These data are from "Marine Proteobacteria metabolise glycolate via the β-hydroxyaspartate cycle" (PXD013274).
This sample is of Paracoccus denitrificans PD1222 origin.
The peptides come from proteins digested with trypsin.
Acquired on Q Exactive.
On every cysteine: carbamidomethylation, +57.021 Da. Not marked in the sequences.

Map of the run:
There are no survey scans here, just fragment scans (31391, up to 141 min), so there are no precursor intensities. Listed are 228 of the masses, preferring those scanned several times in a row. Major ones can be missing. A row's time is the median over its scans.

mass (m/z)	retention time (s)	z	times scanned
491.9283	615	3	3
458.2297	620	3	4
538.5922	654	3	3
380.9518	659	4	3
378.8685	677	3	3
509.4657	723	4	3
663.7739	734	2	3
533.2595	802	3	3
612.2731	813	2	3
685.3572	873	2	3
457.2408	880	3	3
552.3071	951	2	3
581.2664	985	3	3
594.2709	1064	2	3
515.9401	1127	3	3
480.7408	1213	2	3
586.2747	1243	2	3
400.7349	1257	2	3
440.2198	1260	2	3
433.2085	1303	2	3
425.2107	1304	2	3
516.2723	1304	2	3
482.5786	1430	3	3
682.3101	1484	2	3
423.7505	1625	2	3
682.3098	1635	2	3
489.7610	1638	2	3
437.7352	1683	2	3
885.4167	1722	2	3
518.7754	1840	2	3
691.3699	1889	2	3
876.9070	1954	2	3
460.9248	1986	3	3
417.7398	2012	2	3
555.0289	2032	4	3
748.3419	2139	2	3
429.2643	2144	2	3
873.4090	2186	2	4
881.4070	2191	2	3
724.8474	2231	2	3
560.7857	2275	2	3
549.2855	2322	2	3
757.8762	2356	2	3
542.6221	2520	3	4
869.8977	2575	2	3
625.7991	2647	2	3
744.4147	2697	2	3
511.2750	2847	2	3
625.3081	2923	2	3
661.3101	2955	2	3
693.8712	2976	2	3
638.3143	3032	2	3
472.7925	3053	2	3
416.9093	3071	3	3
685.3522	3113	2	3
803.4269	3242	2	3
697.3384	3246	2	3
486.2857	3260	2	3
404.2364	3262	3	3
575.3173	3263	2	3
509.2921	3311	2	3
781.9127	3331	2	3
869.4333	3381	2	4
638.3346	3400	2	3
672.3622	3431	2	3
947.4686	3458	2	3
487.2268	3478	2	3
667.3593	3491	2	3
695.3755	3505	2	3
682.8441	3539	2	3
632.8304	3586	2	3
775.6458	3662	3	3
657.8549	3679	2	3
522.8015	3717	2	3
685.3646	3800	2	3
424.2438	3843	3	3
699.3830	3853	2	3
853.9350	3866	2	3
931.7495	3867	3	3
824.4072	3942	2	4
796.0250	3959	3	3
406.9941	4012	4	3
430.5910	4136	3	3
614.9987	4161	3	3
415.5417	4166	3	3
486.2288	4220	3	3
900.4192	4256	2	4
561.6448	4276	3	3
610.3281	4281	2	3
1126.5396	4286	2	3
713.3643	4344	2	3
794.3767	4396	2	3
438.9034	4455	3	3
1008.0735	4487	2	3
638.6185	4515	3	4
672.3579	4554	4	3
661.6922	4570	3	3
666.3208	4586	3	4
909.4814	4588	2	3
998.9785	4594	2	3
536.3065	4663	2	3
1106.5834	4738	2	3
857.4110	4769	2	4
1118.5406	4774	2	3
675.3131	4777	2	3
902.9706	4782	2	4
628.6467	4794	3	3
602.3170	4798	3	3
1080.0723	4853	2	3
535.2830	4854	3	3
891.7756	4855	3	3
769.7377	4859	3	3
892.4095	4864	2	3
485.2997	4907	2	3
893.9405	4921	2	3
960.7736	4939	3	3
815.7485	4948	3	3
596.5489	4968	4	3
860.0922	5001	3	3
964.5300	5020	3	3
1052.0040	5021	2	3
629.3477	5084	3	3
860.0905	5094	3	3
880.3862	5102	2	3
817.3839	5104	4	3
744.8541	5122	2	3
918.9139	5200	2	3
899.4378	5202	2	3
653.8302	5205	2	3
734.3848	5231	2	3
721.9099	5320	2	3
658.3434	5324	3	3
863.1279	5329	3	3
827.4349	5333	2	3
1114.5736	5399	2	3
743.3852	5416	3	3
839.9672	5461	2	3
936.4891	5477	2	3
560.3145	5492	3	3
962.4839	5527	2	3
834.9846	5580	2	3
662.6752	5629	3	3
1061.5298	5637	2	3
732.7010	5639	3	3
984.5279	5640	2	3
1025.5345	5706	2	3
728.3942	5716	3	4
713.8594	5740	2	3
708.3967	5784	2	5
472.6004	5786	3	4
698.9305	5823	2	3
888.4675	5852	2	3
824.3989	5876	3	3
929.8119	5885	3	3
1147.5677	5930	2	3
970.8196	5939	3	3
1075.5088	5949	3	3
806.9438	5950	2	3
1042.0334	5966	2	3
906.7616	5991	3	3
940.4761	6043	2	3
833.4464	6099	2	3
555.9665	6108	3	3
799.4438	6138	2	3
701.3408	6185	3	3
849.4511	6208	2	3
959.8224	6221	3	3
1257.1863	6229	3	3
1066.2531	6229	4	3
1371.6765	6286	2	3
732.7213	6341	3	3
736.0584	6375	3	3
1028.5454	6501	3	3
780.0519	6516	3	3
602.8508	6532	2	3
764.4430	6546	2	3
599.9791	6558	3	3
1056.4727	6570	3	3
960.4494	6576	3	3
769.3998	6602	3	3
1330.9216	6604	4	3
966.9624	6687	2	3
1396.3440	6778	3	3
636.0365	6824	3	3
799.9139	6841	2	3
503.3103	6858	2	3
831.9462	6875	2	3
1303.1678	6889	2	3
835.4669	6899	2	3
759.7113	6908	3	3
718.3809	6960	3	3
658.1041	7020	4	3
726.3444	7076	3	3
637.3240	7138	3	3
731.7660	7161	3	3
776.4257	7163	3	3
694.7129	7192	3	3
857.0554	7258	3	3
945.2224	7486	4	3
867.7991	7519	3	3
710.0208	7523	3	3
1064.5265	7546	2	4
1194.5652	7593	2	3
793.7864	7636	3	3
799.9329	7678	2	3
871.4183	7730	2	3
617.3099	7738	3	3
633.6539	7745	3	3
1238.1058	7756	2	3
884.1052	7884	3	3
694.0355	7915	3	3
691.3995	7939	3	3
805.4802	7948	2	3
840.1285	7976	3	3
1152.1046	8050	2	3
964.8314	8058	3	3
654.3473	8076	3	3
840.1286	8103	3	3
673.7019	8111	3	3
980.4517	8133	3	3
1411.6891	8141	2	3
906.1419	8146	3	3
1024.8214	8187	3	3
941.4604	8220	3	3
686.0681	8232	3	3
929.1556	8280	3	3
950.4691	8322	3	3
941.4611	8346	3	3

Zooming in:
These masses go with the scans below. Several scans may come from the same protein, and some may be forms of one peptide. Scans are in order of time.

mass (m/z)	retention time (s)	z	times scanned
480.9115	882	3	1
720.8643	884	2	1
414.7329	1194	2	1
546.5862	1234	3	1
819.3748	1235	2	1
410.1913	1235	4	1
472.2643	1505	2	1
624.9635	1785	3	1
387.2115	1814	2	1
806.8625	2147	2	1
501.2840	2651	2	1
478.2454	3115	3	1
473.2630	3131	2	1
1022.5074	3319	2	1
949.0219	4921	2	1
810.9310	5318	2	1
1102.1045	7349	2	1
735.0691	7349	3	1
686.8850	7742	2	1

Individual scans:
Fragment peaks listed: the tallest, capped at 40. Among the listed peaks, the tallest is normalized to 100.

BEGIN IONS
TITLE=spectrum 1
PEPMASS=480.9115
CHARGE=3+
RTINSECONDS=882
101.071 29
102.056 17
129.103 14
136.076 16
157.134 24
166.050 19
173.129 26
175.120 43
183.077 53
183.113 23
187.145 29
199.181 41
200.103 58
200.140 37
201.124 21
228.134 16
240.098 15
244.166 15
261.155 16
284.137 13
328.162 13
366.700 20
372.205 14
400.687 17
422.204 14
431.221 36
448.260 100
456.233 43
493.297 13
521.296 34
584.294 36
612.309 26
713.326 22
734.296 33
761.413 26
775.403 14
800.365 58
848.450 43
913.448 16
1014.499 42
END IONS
Best match: AQQVTLSEQGSHR
Conf.: high
From: Efflux transporter, RND family, MFP subunit (Pden_2721, A1B5L1)
Peak labels: y1+ (175.120), y4+ (456.233), y5+ (584.294), y6+ (713.326), y7+ (800.365), y7++ (400.687), y8+ (913.448), y9+ (1014.499), b2+ (200.103), b3+ (328.162), y5-NH3++ (284.137), y11-H2O++ (612.309), b2-NH3+ (183.077), Q immonium (101.071), E immonium (102.056)

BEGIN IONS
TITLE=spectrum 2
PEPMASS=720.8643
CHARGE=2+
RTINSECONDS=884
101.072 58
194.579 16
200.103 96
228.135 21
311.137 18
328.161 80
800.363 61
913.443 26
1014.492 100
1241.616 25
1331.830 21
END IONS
Same neutral mass as scan 1, in a different charge state and at about the same time. Shared peaks include that scan's b2+, b3+, y7+, y8+ and y9+.
Best match: AQQVTLSEQGSHR
Conf.: fairly high
From: Efflux transporter, RND family, MFP subunit (Pden_2721, A1B5L1)
Peak labels: y7+ (800.363), y8+ (913.443), y9+ (1014.492), y11+ (1241.616), b2+ (200.103), b3+ (328.161), b3-NH3+ (311.137), int. QV (228.135), Q immonium (101.072)

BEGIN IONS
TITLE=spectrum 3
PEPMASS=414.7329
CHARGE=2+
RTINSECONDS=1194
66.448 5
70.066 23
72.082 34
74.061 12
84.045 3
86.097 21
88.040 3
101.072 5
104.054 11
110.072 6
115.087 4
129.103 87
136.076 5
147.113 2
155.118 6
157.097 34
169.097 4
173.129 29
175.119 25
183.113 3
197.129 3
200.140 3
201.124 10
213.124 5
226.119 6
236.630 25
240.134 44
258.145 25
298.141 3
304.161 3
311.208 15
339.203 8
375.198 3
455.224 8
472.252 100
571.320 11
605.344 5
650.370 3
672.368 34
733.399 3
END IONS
Best match: GVTVPAER
Conf.: high
From: 3-phosphoshikimate 1-carboxyvinyltransferase (aroA, A1B474)
Peak labels: y1+ (175.119), y2+ (304.161), y3+ (375.198), y4+ (472.252), y4++ (236.630), y5+ (571.320), y6+ (672.368), b2+ (157.097), b3+ (258.145), y4-NH3+ (455.224), b3-H2O+ (240.134), b4-H2O+ (339.203), a2+ (129.103), int. PA (169.097), int. VT-CO (173.129), int. VT-H2O (183.113), int. VP (197.129), int. VT (201.124), int. PAE (298.141), P immonium (70.066), V immonium (72.082), T immonium (74.061), E-H2O immonium (84.045)

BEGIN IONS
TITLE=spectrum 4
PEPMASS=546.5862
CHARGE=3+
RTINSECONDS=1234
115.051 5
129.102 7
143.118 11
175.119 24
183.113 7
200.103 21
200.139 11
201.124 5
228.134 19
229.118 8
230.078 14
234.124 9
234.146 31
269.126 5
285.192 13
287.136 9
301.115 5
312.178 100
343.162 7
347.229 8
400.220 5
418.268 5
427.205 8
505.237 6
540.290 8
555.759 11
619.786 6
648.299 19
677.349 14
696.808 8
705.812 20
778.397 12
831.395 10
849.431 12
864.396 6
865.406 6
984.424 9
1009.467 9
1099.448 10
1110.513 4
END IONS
Best match: GGLDGGATCATHLDHR
Conf.: high
From: 3-phosphoshikimate 1-carboxyvinyltransferase (aroA, A1B474)
Peak labels: y1+ (175.119), y2+ (312.178), y3+ (427.205), y4+ (540.290), y5+ (677.349), y6+ (778.397), y7+ (849.431), y8+ (1009.467), y8++ (505.237), y9+ (1110.513), y9++ (555.759), y11++ (619.786), y12++ (648.299), y13++ (705.812), b2+ (115.051), b3+ (228.134), b4+ (343.162), y13-H2O++ (696.808), a3+ (200.139), int. LD-CO (201.124), int. LD (229.118), int. DGG (230.078), int. GGAT (287.136), int. DGGA (301.115)

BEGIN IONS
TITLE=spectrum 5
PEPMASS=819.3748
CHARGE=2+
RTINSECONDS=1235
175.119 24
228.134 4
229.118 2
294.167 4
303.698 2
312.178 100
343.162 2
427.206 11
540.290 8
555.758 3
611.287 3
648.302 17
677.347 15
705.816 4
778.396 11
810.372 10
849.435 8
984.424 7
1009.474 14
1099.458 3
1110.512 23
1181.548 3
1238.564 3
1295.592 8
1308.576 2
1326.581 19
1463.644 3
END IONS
Same neutral mass as scan 4, in a different charge state and at about the same time. The peaks in common include that scan's y5+, y6+, y7+, y8+, y9+, y9++, y12++ and y13++.
Best match: GGLDGGATCATHLDHR
Conf.: high
From: 3-phosphoshikimate 1-carboxyvinyltransferase (aroA, A1B474)
Peak labels: y1+ (175.119), y2+ (312.178), y3+ (427.206), y4+ (540.290), y5+ (677.347), y6+ (778.396), y7+ (849.435), y8+ (1009.474), y9+ (1110.512), y9++ (555.758), y10+ (1181.548), y11+ (1238.564), y12+ (1295.592), y12++ (648.302), y13++ (705.816), b3+ (228.134), b4+ (343.162), b14+ (1326.581), b15+ (1463.644), y2-H2O+ (294.167), b14-H2O+ (1308.576), parent-H2O++ (810.372), int. LD (229.118)

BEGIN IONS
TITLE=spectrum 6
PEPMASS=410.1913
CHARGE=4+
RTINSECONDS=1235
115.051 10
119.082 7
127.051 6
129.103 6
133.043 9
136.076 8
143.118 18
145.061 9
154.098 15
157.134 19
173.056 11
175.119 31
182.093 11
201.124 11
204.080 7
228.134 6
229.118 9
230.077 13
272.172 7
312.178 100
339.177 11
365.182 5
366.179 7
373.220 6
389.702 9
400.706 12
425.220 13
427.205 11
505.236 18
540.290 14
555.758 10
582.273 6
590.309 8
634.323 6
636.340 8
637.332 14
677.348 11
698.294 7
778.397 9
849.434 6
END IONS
Same neutral mass as scan 4, at another charge and at about the same time. Recurring here: that scan's y2+, y3+, y4+, y5+, y6+, y7+, y8++ and y9++.
Best match: GGLDGGATCATHLDHR
Conf.: high
From: 3-phosphoshikimate 1-carboxyvinyltransferase (aroA, A1B474)
Peak labels: y1+ (175.119), y2+ (312.178), y3+ (427.205), y4+ (540.290), y5+ (677.348), y5++ (339.177), y6+ (778.397), y6++ (389.702), y7+ (849.434), y7++ (425.220), y8++ (505.236), y9++ (555.758), b2+ (115.051), b3+ (228.134), y10-H2O++ (582.273), int. DG-CO (145.061), int. DG (173.056), int. LD-CO (201.124), int. LD (229.118), int. DGG (230.077), int. HLD (366.179), C(cam) immonium (133.043)

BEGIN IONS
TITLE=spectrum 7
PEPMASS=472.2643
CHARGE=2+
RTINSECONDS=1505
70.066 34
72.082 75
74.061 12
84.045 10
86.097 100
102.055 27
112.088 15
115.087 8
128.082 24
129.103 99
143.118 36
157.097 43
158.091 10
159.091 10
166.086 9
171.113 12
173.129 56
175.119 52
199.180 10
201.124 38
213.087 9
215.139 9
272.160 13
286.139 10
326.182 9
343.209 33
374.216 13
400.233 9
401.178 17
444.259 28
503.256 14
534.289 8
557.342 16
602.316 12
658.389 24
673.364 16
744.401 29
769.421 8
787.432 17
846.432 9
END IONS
Best match: GVETLTPAR
Conf.: high
From: Uncharacterized protein (Pden_1983, A1B3I1)
Peak labels: y1+ (175.119), y3+ (343.209), y4+ (444.259), y5+ (557.342), y6+ (658.389), y7+ (787.432), b2+ (157.097), b3+ (286.139), y1-NH3+ (158.091), y3-NH3+ (326.182), a2+ (129.103), int. TL (215.139), P immonium (70.066), V immonium (72.082), T immonium (74.061), E-H2O immonium (84.045), L/I immonium (86.097), E immonium (102.055), R-NH3 immonium (112.088)

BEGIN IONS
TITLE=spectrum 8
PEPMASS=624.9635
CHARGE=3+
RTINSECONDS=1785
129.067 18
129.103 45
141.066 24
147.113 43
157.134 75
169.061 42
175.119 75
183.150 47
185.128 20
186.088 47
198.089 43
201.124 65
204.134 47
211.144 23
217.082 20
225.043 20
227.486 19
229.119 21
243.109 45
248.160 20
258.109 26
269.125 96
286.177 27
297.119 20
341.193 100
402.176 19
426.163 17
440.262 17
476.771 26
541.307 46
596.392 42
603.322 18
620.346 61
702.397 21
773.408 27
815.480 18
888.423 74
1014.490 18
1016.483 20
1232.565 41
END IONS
Best match: ANGAEVVDTQDTMTVHGK
Conf.: high
From: 3-phosphoshikimate 1-carboxyvinyltransferase (aroA, A1B474)
Peak labels: y1+ (147.113), y2+ (204.134), y3+ (341.193), y4+ (440.262), y5+ (541.307), y7+ (773.408), y8+ (888.423), y9+ (1016.483), y11+ (1232.565), b2+ (186.088), b3+ (243.109), y1-H2O+ (129.103), b2-NH3+ (169.061), b4-NH3+ (297.119), b5-NH3+ (426.163), int. GAE (258.109)

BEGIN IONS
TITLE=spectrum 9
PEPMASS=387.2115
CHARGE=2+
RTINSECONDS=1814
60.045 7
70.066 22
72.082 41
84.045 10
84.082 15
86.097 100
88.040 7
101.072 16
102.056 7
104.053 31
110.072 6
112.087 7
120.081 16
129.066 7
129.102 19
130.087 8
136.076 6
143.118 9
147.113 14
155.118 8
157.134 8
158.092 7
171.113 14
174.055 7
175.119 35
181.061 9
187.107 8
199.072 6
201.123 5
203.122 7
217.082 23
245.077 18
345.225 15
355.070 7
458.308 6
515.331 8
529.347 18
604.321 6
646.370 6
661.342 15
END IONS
Best match: DEALGLR
Conf.: high
From: Uncharacterized protein (Pden_1983, A1B3I1)
Peak labels: y1+ (175.119), y3+ (345.225), y4+ (458.308), y5+ (529.347), b2+ (245.077), y1-NH3+ (158.092), a1+ (88.040), a2+ (217.082), E-H2O immonium (84.045), L/I immonium (86.097), E immonium (102.056), R-NH3 immonium (112.087)

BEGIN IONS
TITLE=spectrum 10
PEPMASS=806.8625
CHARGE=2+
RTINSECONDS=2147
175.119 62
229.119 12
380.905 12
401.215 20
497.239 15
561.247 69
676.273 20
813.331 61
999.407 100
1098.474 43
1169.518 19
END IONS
Best match: LGDGTAVWHDCPER
Conf.: high
From: Uncharacterized protein (Pden_1983, A1B3I1)
Peak labels: y1+ (175.119), y3+ (401.215), y4+ (561.247), y5+ (676.273), y6+ (813.331), y7+ (999.407), y8+ (1098.474), y9+ (1169.518), b6-H2O+ (497.239)

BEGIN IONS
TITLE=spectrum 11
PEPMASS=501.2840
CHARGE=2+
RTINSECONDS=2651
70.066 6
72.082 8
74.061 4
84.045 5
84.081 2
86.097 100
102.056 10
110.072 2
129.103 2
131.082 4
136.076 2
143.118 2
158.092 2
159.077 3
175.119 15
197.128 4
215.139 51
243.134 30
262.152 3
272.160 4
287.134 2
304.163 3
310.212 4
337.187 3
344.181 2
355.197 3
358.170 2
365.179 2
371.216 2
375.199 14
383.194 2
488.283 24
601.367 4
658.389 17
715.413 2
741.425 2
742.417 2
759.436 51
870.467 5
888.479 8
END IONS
Best match: LETGILAER
Conf.: high
From: Uncharacterized protein (Pden_1983, A1B3I1)
Peak labels: y1+ (175.119), y2+ (304.163), y3+ (375.199), y4+ (488.283), y5+ (601.367), y6+ (658.389), y7+ (759.436), y8+ (888.479), b2+ (243.134), b3+ (344.181), y1-NH3+ (158.092), y2-NH3+ (287.134), y3-NH3+ (358.170), y7-H2O+ (741.425), y7-NH3+ (742.417), y7-H2O++ (371.216), y8-H2O+ (870.467), b4-H2O+ (383.194), a2+ (215.139), int. TG-CO (131.082), int. TG (159.077), int. TGI (272.160), T immonium (74.061), E-H2O immonium (84.045), L/I immonium (86.097), E immonium (102.056)

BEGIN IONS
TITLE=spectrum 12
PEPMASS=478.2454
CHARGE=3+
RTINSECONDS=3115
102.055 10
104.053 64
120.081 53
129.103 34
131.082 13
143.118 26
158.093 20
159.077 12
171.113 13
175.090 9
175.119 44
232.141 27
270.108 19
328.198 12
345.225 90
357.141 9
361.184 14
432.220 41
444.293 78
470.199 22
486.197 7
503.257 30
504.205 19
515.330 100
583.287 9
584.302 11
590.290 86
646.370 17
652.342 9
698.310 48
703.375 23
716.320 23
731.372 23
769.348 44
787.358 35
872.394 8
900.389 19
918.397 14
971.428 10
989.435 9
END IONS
Best match: ESDRIDAMAVGLR
Conf.: high
From: 3-phosphoshikimate 1-carboxyvinyltransferase (aroA, A1B474)
Peak labels: y1+ (175.119), y3+ (345.225), y4+ (444.293), y5+ (515.330), y6+ (646.370), y12++ (652.342), b6+ (716.320), b7+ (787.358), b8+ (918.397), b9+ (989.435), y1-NH3+ (158.093), y3-NH3+ (328.198), b4-H2O+ (470.199), b5-H2O+ (583.287), b6-H2O+ (698.310), b7-H2O+ (769.348), b8-H2O+ (900.389), b9-H2O+ (971.428), a1+ (102.055), int. AV-CO (143.118), int. AV (171.113), M immonium (104.053)

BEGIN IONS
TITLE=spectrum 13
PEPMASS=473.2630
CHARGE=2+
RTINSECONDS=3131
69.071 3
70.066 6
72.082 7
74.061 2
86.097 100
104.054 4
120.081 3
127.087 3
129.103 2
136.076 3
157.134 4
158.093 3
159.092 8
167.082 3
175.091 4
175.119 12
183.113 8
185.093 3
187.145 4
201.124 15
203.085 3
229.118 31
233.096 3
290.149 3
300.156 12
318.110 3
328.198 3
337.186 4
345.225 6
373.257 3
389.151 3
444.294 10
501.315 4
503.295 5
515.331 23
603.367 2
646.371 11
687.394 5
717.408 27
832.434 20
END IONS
Against scan 12, this peptide measures about 487.20 Da lighter. Shared peaks include scan 12's y1+, y3+, y4+, y5+ and y6+. Shifted by that mass: that scan's b6+ to 229.118 (b2+ here), b7+ to 300.156 (b3+ here).
Best match: IDAMAVGLR
Conf.: high
From: 3-phosphoshikimate 1-carboxyvinyltransferase (aroA, A1B474)
Peak labels: y1+ (175.119), y3+ (345.225), y4+ (444.294), y5+ (515.331), y6+ (646.371), y7+ (717.408), y8+ (832.434), b2+ (229.118), b3+ (300.156), y1-NH3+ (158.093), y3-NH3+ (328.198), a2+ (201.124), int. AM-CO (175.091), int. AM (203.085), int. DAM (318.110), int. DAMA (389.151), V immonium (72.082), L/I immonium (86.097), M immonium (104.054)

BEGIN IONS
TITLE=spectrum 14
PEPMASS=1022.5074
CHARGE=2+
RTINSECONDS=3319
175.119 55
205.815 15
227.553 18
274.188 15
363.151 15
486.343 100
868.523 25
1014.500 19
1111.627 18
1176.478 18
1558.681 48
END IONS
Best match: FENQREEGGEPVADLVVR
Conf.: fairly high
From: 3-phosphoshikimate 1-carboxyvinyltransferase (aroA, A1B474)
Peak labels: y1+ (175.119), y2+ (274.188), y4+ (486.343), y8+ (868.523), y11+ (1111.627), b10+ (1176.478), b14+ (1558.681)

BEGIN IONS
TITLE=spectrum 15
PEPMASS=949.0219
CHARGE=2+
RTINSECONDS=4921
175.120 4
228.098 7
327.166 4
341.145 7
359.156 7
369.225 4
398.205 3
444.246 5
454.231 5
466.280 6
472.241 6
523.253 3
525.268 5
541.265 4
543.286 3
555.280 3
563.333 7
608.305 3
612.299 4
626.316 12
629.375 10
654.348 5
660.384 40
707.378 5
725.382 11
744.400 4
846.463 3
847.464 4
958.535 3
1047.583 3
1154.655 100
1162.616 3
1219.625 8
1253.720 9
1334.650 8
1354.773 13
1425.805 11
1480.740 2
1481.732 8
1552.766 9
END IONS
Best match: AGTEIATVPVTIDAQGVVR
Conf.: high
From: Efflux transporter, RND family, MFP subunit (Pden_2721, A1B5L1)
Peak labels: y1+ (175.120), y6+ (629.375), y7+ (744.400), y9+ (958.535), y11+ (1154.655), y12+ (1253.720), y13+ (1354.773), y14+ (1425.805), b4+ (359.156), b5+ (472.241), b4-H2O+ (341.145), b5-H2O+ (454.231), b6-H2O+ (525.268), b7-H2O+ (626.316), b8-H2O+ (725.382), a5+ (444.246)
Probable co-eluting peptide: GSTVAFDGDVTWPPPPPR (2+), giving y3+ (369.225), y4+ (466.280), y5+ (563.333), y6+ (660.384), y7+ (846.463)

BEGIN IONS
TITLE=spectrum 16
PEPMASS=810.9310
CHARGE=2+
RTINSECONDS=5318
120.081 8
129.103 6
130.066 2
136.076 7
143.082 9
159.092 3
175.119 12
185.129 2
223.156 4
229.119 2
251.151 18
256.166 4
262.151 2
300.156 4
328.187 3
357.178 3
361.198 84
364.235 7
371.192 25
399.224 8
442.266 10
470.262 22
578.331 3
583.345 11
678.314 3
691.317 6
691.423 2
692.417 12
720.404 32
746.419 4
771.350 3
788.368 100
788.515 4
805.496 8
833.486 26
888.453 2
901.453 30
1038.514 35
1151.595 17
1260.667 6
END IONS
Best match: AALDVLHLPGGTDWR
Conf.: high
From: Uncharacterized protein (Pden_1983, A1B3I1)
Peak labels: y1+ (175.119), y2+ (361.198), y6+ (691.317), y7+ (788.368), y8+ (901.453), y9+ (1038.514), y10+ (1151.595), b2+ (143.082), b3+ (256.166), b4+ (371.192), b5+ (470.262), b6+ (583.345), b7+ (720.404), b8+ (833.486), b13+ (1260.667), y7-NH3+ (771.350), a5+ (442.266), a8+ (805.496), int. AL (185.129), int. LH-CO (223.156), int. LD (229.119), int. LH (251.151), int. ALD (300.156), int. LDV (328.187), int. LHL (364.235), int. ALDV (399.224), W immonium (159.092)

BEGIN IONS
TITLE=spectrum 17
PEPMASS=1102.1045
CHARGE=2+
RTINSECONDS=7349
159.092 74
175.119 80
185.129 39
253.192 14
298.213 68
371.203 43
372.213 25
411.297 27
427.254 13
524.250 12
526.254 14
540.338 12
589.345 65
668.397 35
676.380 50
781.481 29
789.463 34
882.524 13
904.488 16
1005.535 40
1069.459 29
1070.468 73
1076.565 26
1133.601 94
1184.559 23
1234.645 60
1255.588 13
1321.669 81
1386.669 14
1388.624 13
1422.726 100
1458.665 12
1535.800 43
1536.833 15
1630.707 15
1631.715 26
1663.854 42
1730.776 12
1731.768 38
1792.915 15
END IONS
Best match: ALILEQLTSTGATDLSPFAVR
Conf.: high
From: Uncharacterized protein (Pden_1983, A1B3I1)
Peak labels: y1+ (175.119), y5+ (589.345), y6+ (676.380), y7+ (789.463), y8+ (904.488), y9+ (1005.535), y10+ (1076.565), y11+ (1133.601), y12+ (1234.645), y13+ (1321.669), y14+ (1422.726), y15+ (1535.800), y16+ (1663.854), y17+ (1792.915), b2+ (185.129), b3+ (298.213), b4+ (411.297), b5+ (540.338), b6+ (668.397), b7+ (781.481), b8+ (882.524)

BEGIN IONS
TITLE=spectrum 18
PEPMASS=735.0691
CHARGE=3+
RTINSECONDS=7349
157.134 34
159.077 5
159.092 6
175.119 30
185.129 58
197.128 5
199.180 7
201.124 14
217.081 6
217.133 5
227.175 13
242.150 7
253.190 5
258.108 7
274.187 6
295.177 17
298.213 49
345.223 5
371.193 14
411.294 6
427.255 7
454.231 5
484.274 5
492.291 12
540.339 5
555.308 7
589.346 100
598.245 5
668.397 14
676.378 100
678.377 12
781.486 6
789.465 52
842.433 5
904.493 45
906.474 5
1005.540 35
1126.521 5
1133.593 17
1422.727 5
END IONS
Same neutral mass as scan 17, at another charge and at about the same time. Shared peaks include scan 17's y1+, y5+, y6+, y7+, y8+, y9+, y11+ and y14+.
Best match: ALILEQLTSTGATDLSPFAVR
Conf.: high
From: Uncharacterized protein (Pden_1983, A1B3I1)
Peak labels: y1+ (175.119), y2+ (274.187), y3+ (345.223), y4+ (492.291), y5+ (589.346), y5++ (295.177), y6+ (676.378), y7+ (789.465), y8+ (904.493), y9+ (1005.540), y11+ (1133.593), y14+ (1422.727), b2+ (185.129), b3+ (298.213), b4+ (411.294), b5+ (540.339), b6+ (668.397), b7+ (781.486), a2+ (157.134), int. TG (159.077), int. LI-CO (199.180), int. LS (201.124), int. TD (217.081), int. LI (227.175), int. QL (242.150), int. EQ (258.108), int. LEQ (371.193), int. ILEQ (484.274)

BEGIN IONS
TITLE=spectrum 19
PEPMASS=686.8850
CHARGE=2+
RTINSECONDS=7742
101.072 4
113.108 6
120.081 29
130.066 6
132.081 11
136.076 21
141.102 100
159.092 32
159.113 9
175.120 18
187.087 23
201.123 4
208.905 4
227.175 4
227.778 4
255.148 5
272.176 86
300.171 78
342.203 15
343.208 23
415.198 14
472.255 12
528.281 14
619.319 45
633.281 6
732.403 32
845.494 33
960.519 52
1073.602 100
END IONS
Best match: IWLDLIFEAPR
Conf.: high
From: Uncharacterized protein (Pden_1983, A1B3I1)
Peak labels: y1+ (175.120), y2+ (272.176), y3+ (343.208), y4+ (472.255), y5+ (619.319), y6+ (732.403), y7+ (845.494), y8+ (960.519), y9+ (1073.602), b2+ (300.171), b4+ (528.281), y2-NH3+ (255.148), int. LI (227.175), int. LDL (342.203), int. WLD (415.198), F immonium (120.081), W immonium (159.092)

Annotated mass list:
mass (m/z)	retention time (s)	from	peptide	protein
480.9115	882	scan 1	AQQVTLSEQGSHR	Efflux transporter, RND family, MFP subunit (A1B5L1)
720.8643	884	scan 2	AQQVTLSEQGSHR	Efflux transporter, RND family, MFP subunit (A1B5L1)
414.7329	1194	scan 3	GVTVPAER	aroA
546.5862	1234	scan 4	GGLDGGATCATHLDHR	aroA
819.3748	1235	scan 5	GGLDGGATCATHLDHR	aroA
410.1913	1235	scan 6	GGLDGGATCATHLDHR	aroA
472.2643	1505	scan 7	GVETLTPAR	Uncharacterized protein (A1B3I1)
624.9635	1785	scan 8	ANGAEVVDTQDTMTVHGK	aroA
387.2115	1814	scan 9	DEALGLR	Uncharacterized protein (A1B3I1)
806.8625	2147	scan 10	LGDGTAVWHDCPER	Uncharacterized protein (A1B3I1)
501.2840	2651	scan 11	LETGILAER	Uncharacterized protein (A1B3I1)
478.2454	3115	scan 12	ESDRIDAMAVGLR	aroA
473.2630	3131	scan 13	IDAMAVGLR	aroA
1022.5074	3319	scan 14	FENQREEGGEPVADLVVR	aroA
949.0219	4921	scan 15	AGTEIATVPVTIDAQGVVR	Efflux transporter, RND family, MFP subunit (A1B5L1)
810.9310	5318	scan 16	AALDVLHLPGGTDWR	Uncharacterized protein (A1B3I1)
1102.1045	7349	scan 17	ALILEQLTSTGATDLSPFAVR	Uncharacterized protein (A1B3I1)
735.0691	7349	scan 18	ALILEQLTSTGATDLSPFAVR	Uncharacterized protein (A1B3I1)
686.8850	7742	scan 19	IWLDLIFEAPR	Uncharacterized protein (A1B3I1)

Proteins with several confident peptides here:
- Scans 1, 2 and 15: 2 peptides of Efflux transporter, RND family, MFP subunit (Pden_2721, A1B5L1). These scans cover residues 326-338 and 363-381 of its 389 residues.
- Scans 3, 4, 5, 6, 8, 12, 13 and 14: 6 peptides of 3-phosphoshikimate 1-carboxyvinyltransferase (aroA, A1B474). These scans cover residues 290-307, 313-320 and 354-400 of its 443 residues.
- Scans 7, 9, 10, 11, 16, 17, 18 and 19: 7 peptides of Uncharacterized protein (Pden_1983, A1B3I1). These scans cover residues 32-40, 46-52, 71-85, 109-143, 176-184 and 237-247 of its 266 residues.